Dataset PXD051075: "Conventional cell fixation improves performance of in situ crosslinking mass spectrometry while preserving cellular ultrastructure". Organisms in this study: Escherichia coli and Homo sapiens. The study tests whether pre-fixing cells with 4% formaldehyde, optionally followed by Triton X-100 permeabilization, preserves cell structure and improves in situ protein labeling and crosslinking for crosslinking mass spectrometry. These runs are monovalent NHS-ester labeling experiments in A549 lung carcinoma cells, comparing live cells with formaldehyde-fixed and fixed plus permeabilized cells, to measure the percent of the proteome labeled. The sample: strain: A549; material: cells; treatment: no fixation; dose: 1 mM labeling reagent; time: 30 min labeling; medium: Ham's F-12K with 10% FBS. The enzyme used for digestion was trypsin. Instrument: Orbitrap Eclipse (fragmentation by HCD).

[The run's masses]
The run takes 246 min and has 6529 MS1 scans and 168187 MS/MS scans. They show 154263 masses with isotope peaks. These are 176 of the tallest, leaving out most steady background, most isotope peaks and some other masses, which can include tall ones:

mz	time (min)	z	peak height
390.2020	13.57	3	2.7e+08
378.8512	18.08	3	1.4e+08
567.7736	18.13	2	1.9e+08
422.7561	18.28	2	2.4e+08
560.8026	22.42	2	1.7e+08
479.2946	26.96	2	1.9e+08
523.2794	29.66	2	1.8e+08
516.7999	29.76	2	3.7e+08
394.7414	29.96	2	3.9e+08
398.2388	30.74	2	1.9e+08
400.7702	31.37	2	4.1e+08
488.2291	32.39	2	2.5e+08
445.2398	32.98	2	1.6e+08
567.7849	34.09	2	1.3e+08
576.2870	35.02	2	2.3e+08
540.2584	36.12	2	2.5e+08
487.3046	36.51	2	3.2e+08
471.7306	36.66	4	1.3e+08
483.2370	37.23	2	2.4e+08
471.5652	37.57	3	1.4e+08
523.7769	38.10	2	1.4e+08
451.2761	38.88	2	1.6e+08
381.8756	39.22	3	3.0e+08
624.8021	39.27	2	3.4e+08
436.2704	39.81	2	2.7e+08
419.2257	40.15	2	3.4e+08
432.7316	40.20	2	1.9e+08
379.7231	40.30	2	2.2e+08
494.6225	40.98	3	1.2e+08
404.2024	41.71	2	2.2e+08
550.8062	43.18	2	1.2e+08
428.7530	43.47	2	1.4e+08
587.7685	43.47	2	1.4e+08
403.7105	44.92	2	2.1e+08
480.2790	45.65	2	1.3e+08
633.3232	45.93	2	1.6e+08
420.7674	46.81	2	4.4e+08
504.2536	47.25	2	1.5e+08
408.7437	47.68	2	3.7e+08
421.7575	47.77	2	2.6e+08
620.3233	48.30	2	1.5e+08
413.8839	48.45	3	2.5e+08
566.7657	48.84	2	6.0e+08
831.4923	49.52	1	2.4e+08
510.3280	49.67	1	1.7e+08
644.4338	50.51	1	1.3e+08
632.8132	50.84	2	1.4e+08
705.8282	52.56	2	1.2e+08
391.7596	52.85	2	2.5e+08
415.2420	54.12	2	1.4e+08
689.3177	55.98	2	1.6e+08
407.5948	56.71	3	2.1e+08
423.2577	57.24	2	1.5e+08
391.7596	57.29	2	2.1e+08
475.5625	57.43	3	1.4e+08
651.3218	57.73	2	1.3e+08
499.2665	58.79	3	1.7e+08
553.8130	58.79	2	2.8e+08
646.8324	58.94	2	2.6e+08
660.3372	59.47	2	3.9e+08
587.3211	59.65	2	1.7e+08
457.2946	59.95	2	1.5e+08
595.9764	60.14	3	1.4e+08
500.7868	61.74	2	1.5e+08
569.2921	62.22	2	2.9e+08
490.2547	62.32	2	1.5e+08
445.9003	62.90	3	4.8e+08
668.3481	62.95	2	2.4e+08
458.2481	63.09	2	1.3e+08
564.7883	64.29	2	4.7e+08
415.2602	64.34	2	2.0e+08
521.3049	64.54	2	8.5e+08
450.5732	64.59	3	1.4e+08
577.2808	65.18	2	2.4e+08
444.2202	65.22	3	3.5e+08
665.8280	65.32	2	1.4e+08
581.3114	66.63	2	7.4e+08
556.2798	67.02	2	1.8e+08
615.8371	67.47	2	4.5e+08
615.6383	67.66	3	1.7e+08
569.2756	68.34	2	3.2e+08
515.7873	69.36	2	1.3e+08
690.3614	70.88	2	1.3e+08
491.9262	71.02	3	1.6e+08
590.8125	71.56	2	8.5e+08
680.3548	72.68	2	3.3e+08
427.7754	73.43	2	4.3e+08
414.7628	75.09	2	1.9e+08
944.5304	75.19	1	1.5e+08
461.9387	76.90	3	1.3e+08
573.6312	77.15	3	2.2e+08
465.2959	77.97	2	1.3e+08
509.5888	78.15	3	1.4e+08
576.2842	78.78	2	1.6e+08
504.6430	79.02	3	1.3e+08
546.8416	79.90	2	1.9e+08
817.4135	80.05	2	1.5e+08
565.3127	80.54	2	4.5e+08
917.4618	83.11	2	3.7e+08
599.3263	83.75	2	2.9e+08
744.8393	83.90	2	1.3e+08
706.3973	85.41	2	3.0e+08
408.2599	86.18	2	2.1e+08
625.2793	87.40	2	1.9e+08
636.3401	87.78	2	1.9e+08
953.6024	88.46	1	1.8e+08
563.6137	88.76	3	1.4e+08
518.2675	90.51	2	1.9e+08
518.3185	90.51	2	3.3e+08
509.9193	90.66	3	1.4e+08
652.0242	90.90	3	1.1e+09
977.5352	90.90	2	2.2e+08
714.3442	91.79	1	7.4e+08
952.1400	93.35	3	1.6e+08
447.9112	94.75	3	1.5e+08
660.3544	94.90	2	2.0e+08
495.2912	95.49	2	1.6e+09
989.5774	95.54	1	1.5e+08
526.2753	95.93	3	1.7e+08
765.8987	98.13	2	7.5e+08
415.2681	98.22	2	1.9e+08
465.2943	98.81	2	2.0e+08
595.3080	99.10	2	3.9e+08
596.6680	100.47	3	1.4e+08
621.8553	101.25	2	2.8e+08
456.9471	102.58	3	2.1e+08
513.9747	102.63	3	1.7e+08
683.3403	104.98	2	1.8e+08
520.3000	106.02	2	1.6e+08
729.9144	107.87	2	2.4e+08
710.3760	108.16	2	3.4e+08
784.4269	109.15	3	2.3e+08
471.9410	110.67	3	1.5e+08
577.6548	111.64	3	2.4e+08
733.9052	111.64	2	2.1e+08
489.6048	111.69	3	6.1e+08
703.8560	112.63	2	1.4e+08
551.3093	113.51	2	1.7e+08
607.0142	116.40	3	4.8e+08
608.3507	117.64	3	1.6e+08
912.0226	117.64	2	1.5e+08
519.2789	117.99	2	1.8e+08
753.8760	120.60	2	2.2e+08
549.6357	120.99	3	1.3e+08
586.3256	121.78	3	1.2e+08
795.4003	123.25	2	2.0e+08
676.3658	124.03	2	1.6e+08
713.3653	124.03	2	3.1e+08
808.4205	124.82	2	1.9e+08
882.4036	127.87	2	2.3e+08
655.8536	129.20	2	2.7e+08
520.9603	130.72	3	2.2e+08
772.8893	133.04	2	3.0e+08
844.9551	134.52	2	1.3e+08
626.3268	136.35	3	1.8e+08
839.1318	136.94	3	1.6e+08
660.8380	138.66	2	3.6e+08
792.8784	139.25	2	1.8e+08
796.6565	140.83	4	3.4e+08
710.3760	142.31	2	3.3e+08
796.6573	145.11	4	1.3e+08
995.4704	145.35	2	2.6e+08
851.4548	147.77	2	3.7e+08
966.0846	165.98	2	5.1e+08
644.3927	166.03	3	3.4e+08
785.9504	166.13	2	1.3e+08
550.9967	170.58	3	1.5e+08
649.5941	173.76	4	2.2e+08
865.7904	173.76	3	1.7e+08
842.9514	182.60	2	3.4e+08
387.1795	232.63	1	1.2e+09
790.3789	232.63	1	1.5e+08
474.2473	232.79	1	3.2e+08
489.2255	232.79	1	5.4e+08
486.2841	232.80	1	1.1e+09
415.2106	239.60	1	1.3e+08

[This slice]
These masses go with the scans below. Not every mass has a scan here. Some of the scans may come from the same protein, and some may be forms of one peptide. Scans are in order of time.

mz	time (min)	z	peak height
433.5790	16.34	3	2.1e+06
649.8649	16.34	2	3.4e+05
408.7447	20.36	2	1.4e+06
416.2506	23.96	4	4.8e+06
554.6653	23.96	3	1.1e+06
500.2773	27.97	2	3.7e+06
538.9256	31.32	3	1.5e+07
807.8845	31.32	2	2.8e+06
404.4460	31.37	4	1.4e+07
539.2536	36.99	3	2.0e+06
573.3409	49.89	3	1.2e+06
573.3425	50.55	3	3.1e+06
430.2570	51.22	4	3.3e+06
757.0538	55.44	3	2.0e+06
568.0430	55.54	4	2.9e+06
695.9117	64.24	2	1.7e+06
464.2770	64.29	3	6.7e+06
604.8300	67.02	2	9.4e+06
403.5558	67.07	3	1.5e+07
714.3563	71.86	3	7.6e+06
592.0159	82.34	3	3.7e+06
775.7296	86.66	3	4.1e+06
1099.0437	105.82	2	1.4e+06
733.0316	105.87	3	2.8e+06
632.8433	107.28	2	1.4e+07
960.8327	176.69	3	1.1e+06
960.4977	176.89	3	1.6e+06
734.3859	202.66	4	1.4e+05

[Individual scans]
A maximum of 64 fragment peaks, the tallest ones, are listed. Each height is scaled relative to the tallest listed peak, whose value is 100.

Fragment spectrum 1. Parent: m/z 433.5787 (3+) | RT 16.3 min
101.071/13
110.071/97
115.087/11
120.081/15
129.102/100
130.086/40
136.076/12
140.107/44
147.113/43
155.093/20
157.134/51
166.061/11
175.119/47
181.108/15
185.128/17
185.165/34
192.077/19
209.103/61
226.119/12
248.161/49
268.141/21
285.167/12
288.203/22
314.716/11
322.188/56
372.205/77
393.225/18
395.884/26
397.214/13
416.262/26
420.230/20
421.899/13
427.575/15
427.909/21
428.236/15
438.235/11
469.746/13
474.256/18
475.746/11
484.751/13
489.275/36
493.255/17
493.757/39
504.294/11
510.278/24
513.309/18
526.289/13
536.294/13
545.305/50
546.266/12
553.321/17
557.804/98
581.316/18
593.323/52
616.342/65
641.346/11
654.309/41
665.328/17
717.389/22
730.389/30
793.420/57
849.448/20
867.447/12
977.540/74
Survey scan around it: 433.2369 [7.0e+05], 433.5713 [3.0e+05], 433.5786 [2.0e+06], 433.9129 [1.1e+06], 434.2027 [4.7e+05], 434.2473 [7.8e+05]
Ranked matches:
#1 LAHK(prop)YRPETK (highly likely)
Protein: Large ribosomal subunit protein eL8 (RPL7A, P62424)
Peak labels:
110.071 → immonium H
129.102 → y1-H2O
130.086 → y1-NH3
136.076 → immonium Y
147.113 → y1
157.134 → a2
185.128 → b2
248.161 → y2
322.188 → b3
372.205 → y8 3+
393.225 → internal AHK(prop)
395.884 → y9 3+
397.214 → y6 2+
427.575 → precursor-H2O 3+
427.909 → precursor-H2O 3+ iso1
474.256 → y4
489.275 → y7 2+
504.294 → internal K(prop)YR
526.289 → b8 2+
546.266 → internal YRPE
557.804 → y8 2+
593.323 → y9 2+
793.420 → y6
977.540 → y7

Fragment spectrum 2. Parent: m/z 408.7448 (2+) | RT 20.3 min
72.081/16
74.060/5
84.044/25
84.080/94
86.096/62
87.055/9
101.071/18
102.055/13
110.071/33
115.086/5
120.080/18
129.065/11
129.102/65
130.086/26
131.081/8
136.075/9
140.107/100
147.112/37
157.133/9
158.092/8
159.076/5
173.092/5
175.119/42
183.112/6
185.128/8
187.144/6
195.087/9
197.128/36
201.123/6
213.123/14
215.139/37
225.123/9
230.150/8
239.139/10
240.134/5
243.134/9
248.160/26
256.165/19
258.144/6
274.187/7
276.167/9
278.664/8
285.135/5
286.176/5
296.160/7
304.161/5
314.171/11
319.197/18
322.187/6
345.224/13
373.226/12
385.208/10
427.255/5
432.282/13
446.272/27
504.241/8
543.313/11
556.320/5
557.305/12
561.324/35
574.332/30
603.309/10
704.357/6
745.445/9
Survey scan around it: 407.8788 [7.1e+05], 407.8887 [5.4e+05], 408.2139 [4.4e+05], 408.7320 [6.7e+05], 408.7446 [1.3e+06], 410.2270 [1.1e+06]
Ranked matches:
#1 AK(prop)ELATK (highly likely)
Protein: Large ribosomal subunit protein eL8 (RPL7A, P62424)
Peak labels:
74.060 → immonium T
84.044 → immonium E-H2O
84.080 → immonium K-NH3
86.096 → immonium L/I
102.055 → immonium E
129.102 → y1-H2O
130.086 → y1-NH3
147.112 → y1
230.150 → y2-H2O
239.139 → b2-NH3
248.160 → y2
256.165 → b2
276.167 → b5-H2O 2+
286.176 → internal LAT
296.160 → internal ELA-H2O
314.171 → internal ELA
319.197 → y3
373.226 → y6 2+
385.208 → b3
427.255 → internal K(prop)EL
432.282 → y4
543.313 → y5-H2O
561.324 → y5
745.445 → y6

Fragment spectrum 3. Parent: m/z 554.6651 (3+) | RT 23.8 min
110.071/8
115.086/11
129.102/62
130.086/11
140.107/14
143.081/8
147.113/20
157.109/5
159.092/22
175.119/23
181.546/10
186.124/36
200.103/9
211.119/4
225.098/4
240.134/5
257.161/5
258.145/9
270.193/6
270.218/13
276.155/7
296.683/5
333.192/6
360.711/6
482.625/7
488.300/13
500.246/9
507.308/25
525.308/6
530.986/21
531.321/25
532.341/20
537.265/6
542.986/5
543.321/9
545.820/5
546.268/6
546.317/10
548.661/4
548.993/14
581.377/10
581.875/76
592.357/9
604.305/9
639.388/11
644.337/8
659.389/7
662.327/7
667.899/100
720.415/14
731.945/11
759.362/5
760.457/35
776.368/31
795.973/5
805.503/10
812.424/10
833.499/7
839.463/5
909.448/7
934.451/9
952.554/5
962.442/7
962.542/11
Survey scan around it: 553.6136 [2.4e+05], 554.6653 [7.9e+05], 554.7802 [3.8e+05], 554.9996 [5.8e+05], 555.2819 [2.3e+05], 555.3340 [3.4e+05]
Ranked matches:
#1 AAGKGDVPTKRPPVLR (almost certain)
Protein: Large ribosomal subunit protein eL8 (RPL7A, P62424)
Peak labels:
115.086 → a2
143.081 → b2
157.109 → y1-H2O
175.119 → y1
200.103 → b3
257.161 → internal AGK
270.193 → y2-H2O
488.300 → y13 3+
500.246 → b6
507.308 → y14 3+
530.986 → y15 3+
531.321 → y15 3+ iso1
532.341 → y9 2+
548.661 → precursor-H2O 3+
548.993 → precursor-NH3 3+
581.377 → y5
581.875 → y10 2+
639.388 → y11 2+
659.389 → y12-NH3 2+
667.899 → y12 2+
731.945 → y13 2+
760.457 → y14 2+
795.973 → y15 2+

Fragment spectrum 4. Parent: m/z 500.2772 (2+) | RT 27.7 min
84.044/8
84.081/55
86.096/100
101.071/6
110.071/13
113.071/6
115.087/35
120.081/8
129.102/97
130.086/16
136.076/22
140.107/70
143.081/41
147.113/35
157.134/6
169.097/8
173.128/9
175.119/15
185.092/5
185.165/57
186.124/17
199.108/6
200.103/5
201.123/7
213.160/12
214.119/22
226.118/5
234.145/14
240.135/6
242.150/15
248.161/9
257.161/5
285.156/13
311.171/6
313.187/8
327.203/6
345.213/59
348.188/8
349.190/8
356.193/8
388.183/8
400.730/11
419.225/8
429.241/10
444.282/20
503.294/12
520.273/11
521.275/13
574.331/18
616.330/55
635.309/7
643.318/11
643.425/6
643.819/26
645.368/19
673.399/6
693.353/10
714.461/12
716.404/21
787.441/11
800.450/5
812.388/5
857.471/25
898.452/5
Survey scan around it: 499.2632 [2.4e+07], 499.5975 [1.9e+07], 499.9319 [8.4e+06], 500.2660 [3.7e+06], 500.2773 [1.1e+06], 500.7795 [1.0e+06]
Compared with scan 3, the neutral mass is about 662.43 Da lighter. Shared peaks include that scan's b2 and b3. Shifted by that mass, divided by the ion's charge: scan 3's y13 2+ to 400.730 (y7 2+ here), y14 2+ to 429.241 (y8 2+ here).
Ranked matches:
#1 AAGK(prop)GDVPTK (highly likely)
Protein: Large ribosomal subunit protein eL8 (RPL7A, P62424)
Peak labels:
84.081 → immonium K-NH3
115.087 → a2
129.102 → y1-H2O
130.086 → y1-NH3
143.081 → b2
147.113 → y1
200.103 → b3
248.161 → y2
313.187 → internal AGK(prop)
327.203 → y3-H2O
345.213 → y3
400.730 → y7 2+
429.241 → y8 2+
444.282 → y4
616.330 → y6
800.450 → y7
857.471 → y8

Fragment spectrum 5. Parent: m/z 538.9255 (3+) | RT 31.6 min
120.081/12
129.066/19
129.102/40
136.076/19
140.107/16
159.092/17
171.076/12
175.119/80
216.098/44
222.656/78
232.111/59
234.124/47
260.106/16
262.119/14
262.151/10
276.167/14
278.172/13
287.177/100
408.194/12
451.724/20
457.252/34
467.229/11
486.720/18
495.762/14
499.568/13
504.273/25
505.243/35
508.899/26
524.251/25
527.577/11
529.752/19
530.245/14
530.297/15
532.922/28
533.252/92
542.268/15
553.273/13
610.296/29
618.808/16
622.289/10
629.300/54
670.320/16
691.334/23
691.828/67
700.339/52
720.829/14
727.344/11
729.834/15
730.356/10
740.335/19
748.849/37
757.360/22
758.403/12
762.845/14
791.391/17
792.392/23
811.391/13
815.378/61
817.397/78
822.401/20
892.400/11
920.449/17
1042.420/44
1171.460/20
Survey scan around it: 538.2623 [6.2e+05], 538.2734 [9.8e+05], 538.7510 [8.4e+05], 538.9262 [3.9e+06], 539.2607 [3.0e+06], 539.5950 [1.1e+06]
Ranked matches:
#1 TNYNDRYDEIRR (almost certain)
Protein: Large ribosomal subunit protein eL8 (RPL7A, P62424)
Peak labels:
136.076 → immonium Y
175.119 → y1
216.098 → b2
222.656 → y3 2+
278.172 → y4-H2O 2+
287.177 → y4 2+
467.229 → y10 3+
495.762 → y7-NH3 2+
504.273 → y7 2+
505.243 → y11 3+
532.922 → precursor-H2O 3+
533.252 → precursor-NH3 3+
553.273 → y8-NH3 2+
610.296 → y9-NH3 2+
618.808 → y9 2+
691.334 → y10-H2O 2+
691.828 → y10-NH3 2+
700.339 → y10 2+
720.829 → b11 2+
748.849 → y11-NH3 2+
757.360 → y11 2+
1042.420 → b8
1171.460 → b9

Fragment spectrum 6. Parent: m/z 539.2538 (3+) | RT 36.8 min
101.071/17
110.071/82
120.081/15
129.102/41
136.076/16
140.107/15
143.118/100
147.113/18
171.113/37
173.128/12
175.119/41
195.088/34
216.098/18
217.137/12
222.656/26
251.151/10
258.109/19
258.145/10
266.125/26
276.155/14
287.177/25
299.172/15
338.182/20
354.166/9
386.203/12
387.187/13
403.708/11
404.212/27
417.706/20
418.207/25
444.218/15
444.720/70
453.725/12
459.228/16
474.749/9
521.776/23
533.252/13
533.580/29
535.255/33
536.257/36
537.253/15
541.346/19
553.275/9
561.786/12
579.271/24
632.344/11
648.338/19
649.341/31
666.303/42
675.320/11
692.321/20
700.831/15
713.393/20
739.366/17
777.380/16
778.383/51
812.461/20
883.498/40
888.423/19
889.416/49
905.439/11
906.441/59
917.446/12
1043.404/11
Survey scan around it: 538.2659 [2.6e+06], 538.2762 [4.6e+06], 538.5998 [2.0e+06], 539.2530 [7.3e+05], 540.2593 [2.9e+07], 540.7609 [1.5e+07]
Against scan 5, this peptide measures about 0.98 Da heavier. Recurring here: scan 5's b2, y1, y3 2+ and y4 2+. Shifted by that mass, divided by the ion's charge: scan 5's b8 to 1043.404, y10 2+ to 700.831.
Ranked matches:
#1 TNYN(deam)DRYDEIRR (about even)
Protein: Large ribosomal subunit protein eL8 (RPL7A, P62424), if the peptide is right
Peak labels:
136.076 → immonium Y
175.119 → y1
216.098 → b2
222.656 → y3 2+
287.177 → y4 2+
417.706 → y6-NH3 2+
533.252 → precursor-H2O 3+
533.580 → precursor-NH3 3+
553.275 → y8-NH3 2+
561.786 → y8 2+
692.321 → y10-NH3 2+
700.831 → y10 2+
1043.404 → b8

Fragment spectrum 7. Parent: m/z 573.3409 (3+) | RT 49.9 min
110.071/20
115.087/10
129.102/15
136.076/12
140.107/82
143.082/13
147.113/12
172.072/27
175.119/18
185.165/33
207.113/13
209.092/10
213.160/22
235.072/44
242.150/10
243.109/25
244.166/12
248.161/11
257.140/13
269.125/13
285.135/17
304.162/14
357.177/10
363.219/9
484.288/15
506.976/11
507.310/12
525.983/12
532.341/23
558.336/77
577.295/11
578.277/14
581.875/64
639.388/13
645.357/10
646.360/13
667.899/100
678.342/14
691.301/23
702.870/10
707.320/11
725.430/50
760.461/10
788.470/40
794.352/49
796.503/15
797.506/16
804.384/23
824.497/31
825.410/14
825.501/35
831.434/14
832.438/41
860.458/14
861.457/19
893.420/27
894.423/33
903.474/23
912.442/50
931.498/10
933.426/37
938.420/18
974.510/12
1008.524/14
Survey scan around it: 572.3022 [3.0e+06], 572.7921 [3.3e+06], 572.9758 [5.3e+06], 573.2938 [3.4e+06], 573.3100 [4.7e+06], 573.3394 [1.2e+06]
Ranked matches:
#1 AAGK(prop)GDVPTKRPPVLR (about even)
Protein: Large ribosomal subunit protein eL8 (RPL7A, P62424), if the peptide is right
Peak labels:
115.087 → a2
143.082 → b2
175.119 → y1
506.976 → y13 3+
507.310 → y13 3+ iso1
525.983 → y14 3+
532.341 → y9 2+
581.875 → y10 2+
639.388 → y11 2+
667.899 → y12 2+
788.470 → y14 2+

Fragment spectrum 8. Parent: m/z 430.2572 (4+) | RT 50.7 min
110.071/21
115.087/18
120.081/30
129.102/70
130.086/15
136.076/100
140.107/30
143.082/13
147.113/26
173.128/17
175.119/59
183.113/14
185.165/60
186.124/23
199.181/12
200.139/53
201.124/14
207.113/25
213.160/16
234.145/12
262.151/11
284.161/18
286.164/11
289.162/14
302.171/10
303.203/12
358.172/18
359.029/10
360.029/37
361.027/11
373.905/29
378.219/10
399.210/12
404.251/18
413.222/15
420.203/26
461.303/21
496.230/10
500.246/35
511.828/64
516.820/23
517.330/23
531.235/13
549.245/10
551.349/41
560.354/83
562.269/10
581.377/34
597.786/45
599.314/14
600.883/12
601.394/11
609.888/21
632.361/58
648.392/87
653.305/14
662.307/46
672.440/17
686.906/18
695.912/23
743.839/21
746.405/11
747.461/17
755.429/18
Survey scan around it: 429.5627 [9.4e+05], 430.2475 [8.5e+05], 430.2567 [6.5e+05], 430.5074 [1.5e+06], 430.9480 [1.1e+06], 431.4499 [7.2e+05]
Compared with scan 3, this peptide measures about 56.03 Da heavier. The peaks in common include scan 3's b2, b6, y1 and y5. Shifted by that mass, divided by the ion's charge: that scan's y9 2+ to 560.354, y10 2+ to 609.888, y12 2+ to 695.912.
Ranked matches:
#1 AAGKGDVPTK(prop)RPPVLR (highly likely)
Protein: Large ribosomal subunit protein eL8 (RPL7A, P62424)
Peak labels:
115.087 → a2
143.082 → b2
175.119 → y1
358.172 → internal GKGD
373.905 → y9 3+
399.210 → b9 2+
461.303 → y7 2+
500.246 → b6
511.828 → y8 2+
551.349 → y9-H2O 2+
560.354 → y9 2+
581.377 → y5
599.314 → b7
600.883 → y10-H2O 2+
609.888 → y10 2+
686.906 → y12-H2O 2+
695.912 → y12 2+

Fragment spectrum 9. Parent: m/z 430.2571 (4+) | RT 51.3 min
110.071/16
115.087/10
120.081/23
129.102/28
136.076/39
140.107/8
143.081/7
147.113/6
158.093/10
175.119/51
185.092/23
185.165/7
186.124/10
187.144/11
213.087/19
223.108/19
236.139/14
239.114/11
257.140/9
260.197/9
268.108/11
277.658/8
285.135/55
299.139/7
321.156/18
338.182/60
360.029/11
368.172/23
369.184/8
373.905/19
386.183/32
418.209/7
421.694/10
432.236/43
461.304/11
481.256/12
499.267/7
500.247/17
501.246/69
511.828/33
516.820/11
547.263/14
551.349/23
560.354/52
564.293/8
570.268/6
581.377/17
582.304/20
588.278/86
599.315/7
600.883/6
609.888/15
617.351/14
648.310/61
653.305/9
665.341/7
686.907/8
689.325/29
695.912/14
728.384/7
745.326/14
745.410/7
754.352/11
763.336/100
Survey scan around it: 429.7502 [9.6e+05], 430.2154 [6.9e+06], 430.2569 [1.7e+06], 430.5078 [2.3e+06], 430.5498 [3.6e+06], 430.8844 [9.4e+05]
Same precursor as scan 8. The peaks in common include that scan's y1, y5, y7 2+, y8 2+, y9 2+, y9 3+, y10 2+ and y12 2+.
Ranked matches:
#1 AAGKGDVPTK(prop)RPPVLR (highly likely)
Protein: Large ribosomal subunit protein eL8 (RPL7A, P62424)
Peak labels:
115.087 → a2
143.081 → b2
158.093 → y1-NH3
175.119 → y1
373.905 → y9 3+
461.304 → y7 2+
500.247 → b6
511.828 → y8 2+
551.349 → y9-H2O 2+
560.354 → y9 2+
581.377 → y5
599.315 → b7
600.883 → y10-H2O 2+
609.888 → y10 2+
686.907 → y12-H2O 2+
695.912 → y12 2+

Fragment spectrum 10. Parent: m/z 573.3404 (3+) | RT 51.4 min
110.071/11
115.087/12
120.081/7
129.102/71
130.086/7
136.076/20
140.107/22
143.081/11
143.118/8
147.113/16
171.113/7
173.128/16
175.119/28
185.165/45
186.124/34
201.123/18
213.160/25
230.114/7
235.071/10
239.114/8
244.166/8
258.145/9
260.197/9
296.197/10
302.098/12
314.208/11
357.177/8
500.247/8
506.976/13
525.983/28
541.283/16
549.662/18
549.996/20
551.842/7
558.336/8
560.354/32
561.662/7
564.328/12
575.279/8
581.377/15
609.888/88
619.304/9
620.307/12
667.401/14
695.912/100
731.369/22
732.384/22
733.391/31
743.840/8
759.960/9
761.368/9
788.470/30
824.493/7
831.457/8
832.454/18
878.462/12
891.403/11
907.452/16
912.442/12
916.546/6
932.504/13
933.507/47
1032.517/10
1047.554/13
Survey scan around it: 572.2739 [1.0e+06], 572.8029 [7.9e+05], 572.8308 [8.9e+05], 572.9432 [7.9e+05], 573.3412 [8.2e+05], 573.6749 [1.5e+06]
The same neutral mass as scan 9, in a different charge state and at about the same time. The peaks in common include scan 9's b2, b6, y1, y5, y9 2+, y10 2+ and y12 2+.
Ranked matches:
#1 AAGKGDVPTK(prop)RPPVLR (more likely than not)
Protein: Large ribosomal subunit protein eL8 (RPL7A, P62424), if the peptide is right
Peak labels:
115.087 → a2
143.081 → b2
175.119 → y1
500.247 → b6
506.976 → y13 3+
525.983 → y14 3+
549.662 → y15 3+
549.996 → y15 3+ iso1
551.842 → y9-NH3 2+
560.354 → y9 2+
581.377 → y5
609.888 → y10 2+
667.401 → y11 2+
695.912 → y12 2+
759.960 → y13 2+
788.470 → y14 2+

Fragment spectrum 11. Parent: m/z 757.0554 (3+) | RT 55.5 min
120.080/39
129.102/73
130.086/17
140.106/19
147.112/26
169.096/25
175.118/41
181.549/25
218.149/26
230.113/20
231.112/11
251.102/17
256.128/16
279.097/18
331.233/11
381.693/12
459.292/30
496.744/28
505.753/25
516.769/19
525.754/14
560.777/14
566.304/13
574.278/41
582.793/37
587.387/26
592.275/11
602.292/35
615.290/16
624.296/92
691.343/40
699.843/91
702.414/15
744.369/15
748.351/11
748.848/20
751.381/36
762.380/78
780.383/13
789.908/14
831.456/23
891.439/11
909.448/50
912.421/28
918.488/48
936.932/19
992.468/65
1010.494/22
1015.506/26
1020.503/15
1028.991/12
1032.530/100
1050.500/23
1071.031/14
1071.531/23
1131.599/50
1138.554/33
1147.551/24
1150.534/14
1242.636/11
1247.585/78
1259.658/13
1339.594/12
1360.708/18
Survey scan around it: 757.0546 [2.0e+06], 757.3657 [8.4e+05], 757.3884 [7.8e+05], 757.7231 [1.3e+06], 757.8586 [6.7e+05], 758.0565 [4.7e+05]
Ranked matches:
#1 KTC(cam)TTVAFTQVNSEDKGALAK (almost certain)
Protein: Large ribosomal subunit protein eL8 (RPL7A, P62424)
Peak labels:
120.080 → immonium F
129.102 → y1-H2O
130.086 → y1-NH3
147.112 → y1
218.149 → y2
230.113 → internal TQ
331.233 → y3
381.693 → b7 2+
459.292 → y5
496.744 → b9-H2O 2+
505.753 → b9 2+
516.769 → y10 2+
560.777 → b10-H2O 2+
566.304 → y11 2+
587.387 → y6
592.275 → b5
691.343 → b6
702.414 → y7
744.369 → b7-H2O
751.381 → precursor-NH3 3+
762.380 → b7
789.908 → y15 2+
831.456 → y8
891.439 → b8-H2O
909.448 → b8
918.488 → y9
1010.494 → b9
1015.506 → y10-NH3
1020.503 → y19 2+
1032.530 → y10
1071.031 → y20 2+
1071.531 → y20 2+ iso1
1131.599 → y11
1138.554 → b10
1242.636 → y12-NH3
1259.658 → y12
1360.708 → y13

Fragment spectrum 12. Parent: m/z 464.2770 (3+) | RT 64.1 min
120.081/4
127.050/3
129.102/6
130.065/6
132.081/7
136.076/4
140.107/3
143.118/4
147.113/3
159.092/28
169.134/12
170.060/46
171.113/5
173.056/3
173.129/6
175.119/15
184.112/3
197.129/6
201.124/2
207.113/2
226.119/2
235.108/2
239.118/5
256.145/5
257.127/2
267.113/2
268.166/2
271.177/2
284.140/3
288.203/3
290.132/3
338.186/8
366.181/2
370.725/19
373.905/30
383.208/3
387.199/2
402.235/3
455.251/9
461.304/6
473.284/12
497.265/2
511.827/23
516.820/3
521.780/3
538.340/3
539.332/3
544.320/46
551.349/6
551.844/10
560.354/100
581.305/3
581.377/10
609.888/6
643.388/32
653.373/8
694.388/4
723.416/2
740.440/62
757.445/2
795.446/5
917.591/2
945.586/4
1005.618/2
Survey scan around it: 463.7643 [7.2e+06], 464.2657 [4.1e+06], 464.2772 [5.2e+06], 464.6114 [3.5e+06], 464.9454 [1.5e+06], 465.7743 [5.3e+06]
Against scan 9, the neutral mass is about 327.19 Da lighter. The peaks in common include scan 9's y1, y5, y7 2+, y8 2+, y9 2+, y9 3+ and y10 2+. Moved by the same mass: scan 9's b6 to 173.056 (b2 here).
Ranked matches:
#1 GDVPTK(prop)RPPVLR (highly likely)
Protein: Large ribosomal subunit protein eL8 (RPL7A, P62424)
Peak labels:
173.056 → b2
175.119 → y1
271.177 → y2-NH3
288.203 → y2
373.905 → y9 3+
461.304 → y7 2+
511.827 → y8 2+
539.332 → internal PTK(prop)R
551.349 → y9-H2O 2+
551.844 → y9-NH3 2+
560.354 → y9 2+
581.377 → y5
609.888 → y10 2+
1005.618 → y8-NH3

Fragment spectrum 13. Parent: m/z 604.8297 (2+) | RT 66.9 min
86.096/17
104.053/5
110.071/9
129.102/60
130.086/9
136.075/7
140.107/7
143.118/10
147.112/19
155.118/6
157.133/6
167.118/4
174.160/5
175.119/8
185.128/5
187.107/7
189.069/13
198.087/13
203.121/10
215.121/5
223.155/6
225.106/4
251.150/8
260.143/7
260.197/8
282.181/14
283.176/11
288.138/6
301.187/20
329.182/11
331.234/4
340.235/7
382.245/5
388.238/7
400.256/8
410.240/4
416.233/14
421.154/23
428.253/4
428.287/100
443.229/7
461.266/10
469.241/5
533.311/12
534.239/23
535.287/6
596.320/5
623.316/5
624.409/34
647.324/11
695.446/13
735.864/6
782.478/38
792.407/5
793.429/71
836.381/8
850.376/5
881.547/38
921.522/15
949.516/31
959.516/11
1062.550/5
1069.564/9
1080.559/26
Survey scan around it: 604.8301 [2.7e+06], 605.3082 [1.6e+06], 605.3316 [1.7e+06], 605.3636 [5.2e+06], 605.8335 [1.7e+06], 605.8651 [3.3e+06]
Ranked matches:
#1 KMGVPYC(cam)IIK (almost certain)
Protein: Large ribosomal subunit protein eL8 (RPL7A, P62424)
Peak labels:
86.096 → immonium L/I
104.053 → immonium M
129.102 → y1-H2O
130.086 → y1-NH3
136.075 → immonium Y
147.112 → y1
260.143 → b2
260.197 → y2
288.138 → internal MGV
388.238 → a4
416.233 → b4
421.154 → internal PYC(cam)
533.311 → y4
534.239 → internal PYC(cam)I
596.320 → precursor-NH3 2+
647.324 → internal PYC(cam)II
793.429 → y6
836.381 → b7
949.516 → y8
1062.550 → b9
1080.559 → y9

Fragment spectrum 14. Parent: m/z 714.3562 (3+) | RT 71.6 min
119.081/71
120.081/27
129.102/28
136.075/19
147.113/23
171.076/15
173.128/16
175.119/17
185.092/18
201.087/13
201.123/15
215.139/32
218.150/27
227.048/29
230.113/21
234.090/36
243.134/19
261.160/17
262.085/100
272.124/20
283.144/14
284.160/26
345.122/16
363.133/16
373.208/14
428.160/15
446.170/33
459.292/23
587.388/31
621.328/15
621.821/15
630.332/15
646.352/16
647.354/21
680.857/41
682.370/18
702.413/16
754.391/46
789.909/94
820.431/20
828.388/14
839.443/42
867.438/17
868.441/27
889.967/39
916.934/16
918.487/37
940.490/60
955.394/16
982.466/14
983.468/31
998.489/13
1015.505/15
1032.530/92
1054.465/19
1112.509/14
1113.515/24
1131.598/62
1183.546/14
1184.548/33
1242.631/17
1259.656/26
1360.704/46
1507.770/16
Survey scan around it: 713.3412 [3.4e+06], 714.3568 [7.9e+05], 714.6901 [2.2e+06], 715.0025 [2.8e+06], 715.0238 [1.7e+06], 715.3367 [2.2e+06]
Compared with scan 11, this peptide measures about 128.10 Da lighter. Shared peaks include that scan's y6, y7, y9, y10, y11, y12, y13 and y15 2+.
Ranked matches:
#1 TC(cam)TTVAFTQVNSEDKGALAK (almost certain)
Protein: Large ribosomal subunit protein eL8 (RPL7A, P62424)
Peak labels:
120.081 → immonium F
129.102 → y1-H2O
147.113 → y1
201.123 → y2-NH3
218.150 → y2
230.113 → internal TQ
234.090 → a2
262.085 → b2
345.122 → b3-H2O
363.133 → b3
373.208 → internal TTVA
446.170 → b4-H2O
459.292 → y5
587.388 → y6
621.328 → y12-H2O 2+
621.821 → y12-NH3 2+
630.332 → y12 2+
680.857 → y13 2+
702.413 → y7
754.391 → y14 2+
789.909 → y15 2+
839.443 → y16 2+
889.967 → y17 2+
918.487 → y9
940.490 → y18 2+
1015.505 → y10-NH3
1032.530 → y10
1131.598 → y11
1242.631 → y12-NH3
1259.656 → y12
1360.704 → y13
1507.770 → y14

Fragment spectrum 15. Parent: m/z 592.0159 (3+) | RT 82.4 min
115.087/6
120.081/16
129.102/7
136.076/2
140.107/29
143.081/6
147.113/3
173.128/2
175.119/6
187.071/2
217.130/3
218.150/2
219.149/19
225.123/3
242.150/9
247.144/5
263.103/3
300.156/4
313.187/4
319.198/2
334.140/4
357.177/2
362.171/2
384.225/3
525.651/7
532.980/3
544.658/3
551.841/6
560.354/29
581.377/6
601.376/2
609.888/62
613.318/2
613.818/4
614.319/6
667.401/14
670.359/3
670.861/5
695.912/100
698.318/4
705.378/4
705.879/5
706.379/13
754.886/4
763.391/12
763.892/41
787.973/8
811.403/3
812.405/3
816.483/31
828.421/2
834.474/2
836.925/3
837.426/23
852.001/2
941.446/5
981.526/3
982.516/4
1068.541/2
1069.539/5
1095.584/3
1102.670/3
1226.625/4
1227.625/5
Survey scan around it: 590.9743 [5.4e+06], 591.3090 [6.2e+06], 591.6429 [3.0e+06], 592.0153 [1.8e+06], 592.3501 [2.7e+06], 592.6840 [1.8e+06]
Against scan 8, this peptide measures about 56.03 Da heavier. Shared peaks include that scan's b2, y1, y5, y9 2+, y10 2+ and y12 2+.
Ranked matches:
#1 AAGK(prop)GDVPTK(prop)RPPVLR (highly likely)
Protein: Large ribosomal subunit protein eL8 (RPL7A, P62424)
Peak labels:
115.087 → a2
143.081 → b2
175.119 → y1
242.150 → internal GK(prop)
313.187 → internal AGK(prop)
357.177 → internal K(prop)GD
384.225 → b4
525.651 → y13 3+
544.658 → y14 3+
551.841 → y9-NH3 2+
560.354 → y9 2+
581.377 → y5
601.376 → y10-NH3 2+
609.888 → y10 2+
667.401 → y11 2+
695.912 → y12 2+
787.973 → y13 2+
816.483 → y14 2+
852.001 → y15 2+
1102.670 → y9-NH3

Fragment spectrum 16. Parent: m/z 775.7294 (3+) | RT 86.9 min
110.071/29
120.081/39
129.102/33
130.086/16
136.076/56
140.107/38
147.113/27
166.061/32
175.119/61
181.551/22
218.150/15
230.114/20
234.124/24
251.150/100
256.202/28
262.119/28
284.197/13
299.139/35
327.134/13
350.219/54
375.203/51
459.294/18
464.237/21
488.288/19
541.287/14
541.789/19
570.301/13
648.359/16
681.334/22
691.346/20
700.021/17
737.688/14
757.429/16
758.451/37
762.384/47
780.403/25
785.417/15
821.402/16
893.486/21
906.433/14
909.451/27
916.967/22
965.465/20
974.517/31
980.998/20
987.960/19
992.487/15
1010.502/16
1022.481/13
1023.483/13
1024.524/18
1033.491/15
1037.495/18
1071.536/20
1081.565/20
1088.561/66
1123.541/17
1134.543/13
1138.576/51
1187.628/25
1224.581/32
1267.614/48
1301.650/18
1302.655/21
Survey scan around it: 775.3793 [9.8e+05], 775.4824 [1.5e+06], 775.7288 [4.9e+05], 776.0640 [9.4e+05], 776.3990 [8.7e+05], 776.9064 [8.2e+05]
Against scan 11, this peptide measures about 56.02 Da heavier. Shared peaks include that scan's b6, b7, b8, b9, y1, y2 and y5. Moved by the same mass: that scan's y9 to 974.517, y10 to 1088.561, y11 to 1187.628.
Ranked matches:
#1 KTC(cam)TTVAFTQVNSEDK(prop)GALAK (highly likely)
Protein: Large ribosomal subunit protein eL8 (RPL7A, P62424)
Peak labels:
120.081 → immonium F
129.102 → y1-H2O
130.086 → y1-NH3
147.113 → y1
218.150 → y2
459.294 → y5
691.346 → b6
762.384 → b7
909.451 → b8
974.517 → y9
992.487 → b9-H2O
1010.502 → b9
1071.536 → y10-NH3
1088.561 → y10
1187.628 → y11

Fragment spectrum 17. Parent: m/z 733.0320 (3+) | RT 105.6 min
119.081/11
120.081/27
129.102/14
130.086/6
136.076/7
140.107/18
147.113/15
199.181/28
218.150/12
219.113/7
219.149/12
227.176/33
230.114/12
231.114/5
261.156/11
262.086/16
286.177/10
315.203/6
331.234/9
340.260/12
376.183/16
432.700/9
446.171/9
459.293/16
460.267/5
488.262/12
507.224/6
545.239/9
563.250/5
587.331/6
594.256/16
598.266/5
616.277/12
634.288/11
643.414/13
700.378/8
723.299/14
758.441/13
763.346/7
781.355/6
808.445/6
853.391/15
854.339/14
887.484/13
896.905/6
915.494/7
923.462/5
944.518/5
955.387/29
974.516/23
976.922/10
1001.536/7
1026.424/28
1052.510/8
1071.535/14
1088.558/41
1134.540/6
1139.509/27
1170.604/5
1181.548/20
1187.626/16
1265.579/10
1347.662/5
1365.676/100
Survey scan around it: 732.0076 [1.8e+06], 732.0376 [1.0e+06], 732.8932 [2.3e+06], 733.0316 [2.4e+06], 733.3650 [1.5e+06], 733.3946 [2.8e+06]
Relative to scan 14, this peptide measures about 56.03 Da heavier. Shared peaks include that scan's b2, y1, y2 and y5. Moved by the same mass: scan 14's y6 to 643.414, y7 to 758.441, y9 to 974.516, y10 to 1088.558, y11 to 1187.626.
Ranked matches:
#1 TC(cam)TTVAFTQVNSEDK(prop)GALAK (highly likely)
Protein: Large ribosomal subunit protein eL8 (RPL7A, P62424)
Peak labels:
120.081 → immonium F
129.102 → y1-H2O
130.086 → y1-NH3
147.113 → y1
218.150 → y2
262.086 → b2
331.234 → y3
446.171 → b4-H2O
459.293 → y5
545.239 → b5-H2O
563.250 → b5
616.277 → b6-H2O
634.288 → b6
643.414 → y6
758.441 → y7
763.346 → b7-H2O
781.355 → b7
887.484 → y8
974.516 → y9
1071.535 → y10-NH3
1088.558 → y10
1170.604 → y11-NH3
1187.626 → y11

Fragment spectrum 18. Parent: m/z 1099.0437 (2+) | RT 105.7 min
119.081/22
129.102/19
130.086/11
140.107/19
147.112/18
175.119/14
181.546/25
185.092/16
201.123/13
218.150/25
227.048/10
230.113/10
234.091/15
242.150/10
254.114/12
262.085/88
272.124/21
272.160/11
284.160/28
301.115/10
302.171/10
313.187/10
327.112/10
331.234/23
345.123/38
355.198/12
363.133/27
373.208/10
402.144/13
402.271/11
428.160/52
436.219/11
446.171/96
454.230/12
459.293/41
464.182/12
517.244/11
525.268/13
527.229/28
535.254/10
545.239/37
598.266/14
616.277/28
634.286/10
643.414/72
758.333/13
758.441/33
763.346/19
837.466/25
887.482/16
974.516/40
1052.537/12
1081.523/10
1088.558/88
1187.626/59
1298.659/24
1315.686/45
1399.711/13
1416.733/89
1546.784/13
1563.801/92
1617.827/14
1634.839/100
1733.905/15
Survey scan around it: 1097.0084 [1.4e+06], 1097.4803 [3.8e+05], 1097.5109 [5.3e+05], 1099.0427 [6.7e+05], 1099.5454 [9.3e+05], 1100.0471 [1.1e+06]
Same neutral mass as scan 17, in a different charge state and at about the same time. Shared peaks include that scan's y3, y5, y6, y7, y8, y9, y10 and y11.
Ranked matches:
#1 TC(cam)TTVAFTQVNSEDK(prop)GALAK (highly likely)
Protein: Large ribosomal subunit protein eL8 (RPL7A, P62424)
Peak labels:
129.102 → y1-H2O
130.086 → y1-NH3
147.112 → y1
201.123 → y2-NH3
218.150 → y2
230.113 → internal TQ
234.091 → a2
242.150 → internal K(prop)G
262.085 → b2
272.160 → internal TVA
284.160 → internal TTV-H2O
302.171 → internal TTV
313.187 → internal K(prop)GA
331.234 → y3
345.123 → b3-H2O
363.133 → b3
373.208 → internal TTVA
402.271 → y4
446.171 → b4-H2O
459.293 → y5
464.182 → b4
545.239 → b5-H2O
616.277 → b6-H2O
634.286 → b6
643.414 → y6
758.441 → y7
763.346 → b7-H2O
887.482 → y8
974.516 → y9
1088.558 → y10
1187.626 → y11
1298.659 → y12-NH3
1315.686 → y12
1399.711 → y13-NH3
1416.733 → y13
1546.784 → y14-NH3
1563.801 → y14
1634.839 → y15
1733.905 → y16

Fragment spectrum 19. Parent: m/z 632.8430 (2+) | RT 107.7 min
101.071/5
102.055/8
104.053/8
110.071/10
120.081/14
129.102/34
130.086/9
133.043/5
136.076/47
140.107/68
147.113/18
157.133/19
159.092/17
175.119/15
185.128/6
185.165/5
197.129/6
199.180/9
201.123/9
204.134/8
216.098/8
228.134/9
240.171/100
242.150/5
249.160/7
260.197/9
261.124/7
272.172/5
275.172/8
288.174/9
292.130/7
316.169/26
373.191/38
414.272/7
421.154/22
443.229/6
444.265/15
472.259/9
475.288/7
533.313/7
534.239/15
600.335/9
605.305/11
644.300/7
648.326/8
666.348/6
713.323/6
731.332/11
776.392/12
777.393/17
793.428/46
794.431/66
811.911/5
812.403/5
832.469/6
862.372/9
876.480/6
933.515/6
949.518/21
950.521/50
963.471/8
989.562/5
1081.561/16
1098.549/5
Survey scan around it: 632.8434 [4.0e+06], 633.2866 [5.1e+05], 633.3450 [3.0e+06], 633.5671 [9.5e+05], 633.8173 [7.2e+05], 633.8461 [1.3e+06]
Relative to scan 13, this peptide measures about 56.03 Da heavier. Recurring here: that scan's y1, y2, y4, y6 and y8. Shifted by that mass: that scan's b2 to 316.169, b4 to 472.259.
Ranked matches:
#1 K(prop)MGVPYC(cam)IIK (highly likely)
Protein: Large ribosomal subunit protein eL8 (RPL7A, P62424)
Peak labels:
104.053 → immonium M
129.102 → y1-H2O
130.086 → y1-NH3
133.043 → immonium C(cam)
136.076 → immonium Y
147.113 → y1
157.133 → a1
260.197 → y2
288.174 → a2
316.169 → b2
373.191 → b3
421.154 → internal PYC(cam)
444.265 → a4
472.259 → b4
533.313 → y4
534.239 → internal PYC(cam)I
793.428 → y6
949.518 → y8

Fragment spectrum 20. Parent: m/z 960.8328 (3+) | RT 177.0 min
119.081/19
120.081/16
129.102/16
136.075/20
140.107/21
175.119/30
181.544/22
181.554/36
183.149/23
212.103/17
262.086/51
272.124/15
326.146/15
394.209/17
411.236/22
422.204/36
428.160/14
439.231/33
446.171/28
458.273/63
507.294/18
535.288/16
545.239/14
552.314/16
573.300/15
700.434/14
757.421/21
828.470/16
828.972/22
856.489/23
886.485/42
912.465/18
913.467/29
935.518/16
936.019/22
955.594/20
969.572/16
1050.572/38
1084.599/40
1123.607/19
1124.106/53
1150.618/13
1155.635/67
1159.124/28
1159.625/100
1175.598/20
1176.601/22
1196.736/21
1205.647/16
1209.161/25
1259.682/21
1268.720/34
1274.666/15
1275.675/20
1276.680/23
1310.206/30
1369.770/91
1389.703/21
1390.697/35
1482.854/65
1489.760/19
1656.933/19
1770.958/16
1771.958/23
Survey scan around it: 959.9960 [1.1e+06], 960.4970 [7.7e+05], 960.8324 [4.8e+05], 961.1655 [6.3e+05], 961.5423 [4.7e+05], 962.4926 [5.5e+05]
Ranked matches:
#1 TC(cam)TTVAFTQVNSEDKGALAK(cm)LVEAIR (less likely)
#2 TC(cam)TTVAFTQVNSEDK(cm)GALAKLVEAIR (less likely)
The peaks do not settle the modification site.
Protein: Large ribosomal subunit protein eL8 (RPL7A, P62424), if the peptide is right
Peak labels, assuming the first:
120.081 → immonium F
175.119 → y1
262.086 → b2
446.171 → b4-H2O
545.239 → b5-H2O
700.434 → y6
886.485 → y16 2+
936.019 → y17 2+
1050.572 → y19 2+
1124.106 → y20 2+
1150.618 → y21-H2O 2+
1159.625 → y21 2+
1209.161 → y22 2+
1259.682 → y23 2+
1310.206 → y24 2+
1771.958 → y16

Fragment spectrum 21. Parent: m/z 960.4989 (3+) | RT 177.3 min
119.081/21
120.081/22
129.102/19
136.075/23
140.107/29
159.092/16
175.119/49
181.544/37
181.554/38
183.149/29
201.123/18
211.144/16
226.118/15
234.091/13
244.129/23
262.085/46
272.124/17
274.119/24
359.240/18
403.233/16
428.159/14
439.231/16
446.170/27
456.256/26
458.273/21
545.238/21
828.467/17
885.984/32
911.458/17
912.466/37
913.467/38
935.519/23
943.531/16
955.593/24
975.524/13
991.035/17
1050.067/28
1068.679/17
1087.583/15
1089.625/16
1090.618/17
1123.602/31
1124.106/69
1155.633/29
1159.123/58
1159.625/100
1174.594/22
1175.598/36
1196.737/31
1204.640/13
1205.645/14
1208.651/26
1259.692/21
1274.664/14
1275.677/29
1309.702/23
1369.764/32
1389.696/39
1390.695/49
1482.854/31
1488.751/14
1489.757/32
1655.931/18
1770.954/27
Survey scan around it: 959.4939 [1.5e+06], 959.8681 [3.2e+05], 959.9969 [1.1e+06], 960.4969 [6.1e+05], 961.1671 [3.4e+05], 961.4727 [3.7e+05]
Ranked matches:
#1 TC(cam)TTVAFTQVNSEDKGALAK(cam)LVEAIR (less likely)
#2 TC(cam)TTVAFTQVNSEDK(cam)GALAKLVEAIR (less likely)
The peaks do not settle the modification site.
Protein: Large ribosomal subunit protein eL8 (RPL7A, P62424), if the peptide is right
Peak labels, assuming the first:
120.081 → immonium F
175.119 → y1
234.091 → a2
262.085 → b2
359.240 → y3
446.170 → b4-H2O
545.238 → b5-H2O
885.984 → y16 2+
935.519 → y17 2+
991.035 → y18-NH3 2+
1050.067 → y19 2+
1123.602 → y20 2+
1124.106 → y20 2+ iso1
1159.123 → y21 2+
1159.625 → y21 2+ iso1
1208.651 → y22 2+
1309.702 → y24 2+
1389.696 → y25 2+
1770.954 → y16

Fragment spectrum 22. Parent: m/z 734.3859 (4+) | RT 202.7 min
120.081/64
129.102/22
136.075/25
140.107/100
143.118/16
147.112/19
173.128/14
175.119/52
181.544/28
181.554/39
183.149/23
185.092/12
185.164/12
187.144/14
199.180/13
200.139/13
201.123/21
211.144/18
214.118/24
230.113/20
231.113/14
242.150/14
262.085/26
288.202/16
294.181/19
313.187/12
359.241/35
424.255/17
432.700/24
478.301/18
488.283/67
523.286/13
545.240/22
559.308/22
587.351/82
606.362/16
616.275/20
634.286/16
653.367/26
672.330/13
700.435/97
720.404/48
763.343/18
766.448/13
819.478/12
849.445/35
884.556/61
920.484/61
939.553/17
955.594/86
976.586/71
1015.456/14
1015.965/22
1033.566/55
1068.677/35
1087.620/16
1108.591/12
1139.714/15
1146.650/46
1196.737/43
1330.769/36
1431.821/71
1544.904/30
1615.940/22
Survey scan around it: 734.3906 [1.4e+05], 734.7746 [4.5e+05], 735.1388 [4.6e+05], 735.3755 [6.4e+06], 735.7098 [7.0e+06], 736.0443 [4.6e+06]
Relative to scan 17, the neutral mass is about 737.44 Da heavier. The peaks in common include scan 17's b2 and b6. Shifted by that mass: that scan's y1 to 884.556 (y7 here), y2 to 955.594 (y8 here), y3 to 1068.677 (y9 here), y5 to 1196.737 (y11 here).
Ranked matches:
#1 TC(cam)TTVAFTQVNSEDK(prop)GALAK(prop)LVEAIR (highly likely)
Protein: Large ribosomal subunit protein eL8 (RPL7A, P62424)
Peak labels:
120.081 → immonium F
173.128 → internal TV-CO
175.119 → y1
201.123 → internal TV
214.118 → internal VN
230.113 → internal TQ
242.150 → internal K(prop)G
262.085 → b2
288.202 → y2
294.181 → y5 2+
313.187 → internal K(prop)GA
359.241 → y3
478.301 → y8 2+
488.283 → y4
545.240 → b5-H2O
587.351 → y5
616.275 → b6-H2O
634.286 → b6
700.435 → y6
763.343 → b7-H2O
884.556 → y7
955.594 → y8
1068.677 → y9
1139.714 → y10
1196.737 → y11

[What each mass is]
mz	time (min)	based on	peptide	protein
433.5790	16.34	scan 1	LAHK(prop)YRPETK	RPL7A
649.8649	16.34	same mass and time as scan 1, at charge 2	LAHK(prop)YRPETK	RPL7A
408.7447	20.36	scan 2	AK(prop)ELATK	RPL7A
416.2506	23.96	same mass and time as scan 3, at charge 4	AAGKGDVPTKRPPVLR	RPL7A
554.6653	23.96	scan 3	AAGKGDVPTKRPPVLR	RPL7A
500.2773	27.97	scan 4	AAGK(prop)GDVPTK	RPL7A
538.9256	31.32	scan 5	TNYNDRYDEIRR	RPL7A
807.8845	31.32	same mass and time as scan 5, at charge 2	TNYNDRYDEIRR	RPL7A
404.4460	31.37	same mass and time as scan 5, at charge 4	TNYNDRYDEIRR	RPL7A
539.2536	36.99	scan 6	TNYN(deam)DRYDEIRR (uncertain)	RPL7A, if the peptide is right
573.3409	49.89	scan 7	AAGK(prop)GDVPTKRPPVLR (only a guess)	RPL7A, if the peptide is right
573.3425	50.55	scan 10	AAGKGDVPTK(prop)RPPVLR (uncertain)	RPL7A, if the peptide is right
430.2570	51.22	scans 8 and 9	AAGKGDVPTK(prop)RPPVLR	RPL7A
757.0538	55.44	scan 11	KTC(cam)TTVAFTQVNSEDKGALAK	RPL7A
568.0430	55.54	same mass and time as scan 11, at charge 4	KTC(cam)TTVAFTQVNSEDKGALAK	RPL7A
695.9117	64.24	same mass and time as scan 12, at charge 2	GDVPTK(prop)RPPVLR	RPL7A
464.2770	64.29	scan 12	GDVPTK(prop)RPPVLR	RPL7A
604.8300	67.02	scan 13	KMGVPYC(cam)IIK	RPL7A
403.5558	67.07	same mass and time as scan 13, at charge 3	KMGVPYC(cam)IIK	RPL7A
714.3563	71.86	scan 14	TC(cam)TTVAFTQVNSEDKGALAK	RPL7A
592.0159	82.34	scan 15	AAGK(prop)GDVPTK(prop)RPPVLR	RPL7A
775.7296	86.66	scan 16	KTC(cam)TTVAFTQVNSEDK(prop)GALAK	RPL7A
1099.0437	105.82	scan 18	TC(cam)TTVAFTQVNSEDK(prop)GALAK	RPL7A
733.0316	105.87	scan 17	TC(cam)TTVAFTQVNSEDK(prop)GALAK	RPL7A
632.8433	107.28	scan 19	K(prop)MGVPYC(cam)IIK	RPL7A
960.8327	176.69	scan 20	TC(cam)TTVAFTQVNSEDKGALAK(cm)LVEAIR (only a guess)	RPL7A, if the peptide is right
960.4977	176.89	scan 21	TC(cam)TTVAFTQVNSEDKGALAK(cam)LVEAIR (only a guess)	RPL7A, if the peptide is right
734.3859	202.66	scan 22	TC(cam)TTVAFTQVNSEDK(prop)GALAK(prop)LVEAIR	RPL7A

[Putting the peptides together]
- Scans 1, 2, 3, 4, 5, 8, 9, 11, 12, 13, 14, 15, 16, 17, 18, 19 and 22: 10 peptides of Large ribosomal subunit protein eL8 (RPL7A, P62424). These scans cover residues 98-107, 122-137, 176-185, 197-235 and 258-264 of its 266 residues. Scans 6, 7, 10, 20 and 21 may belong here too.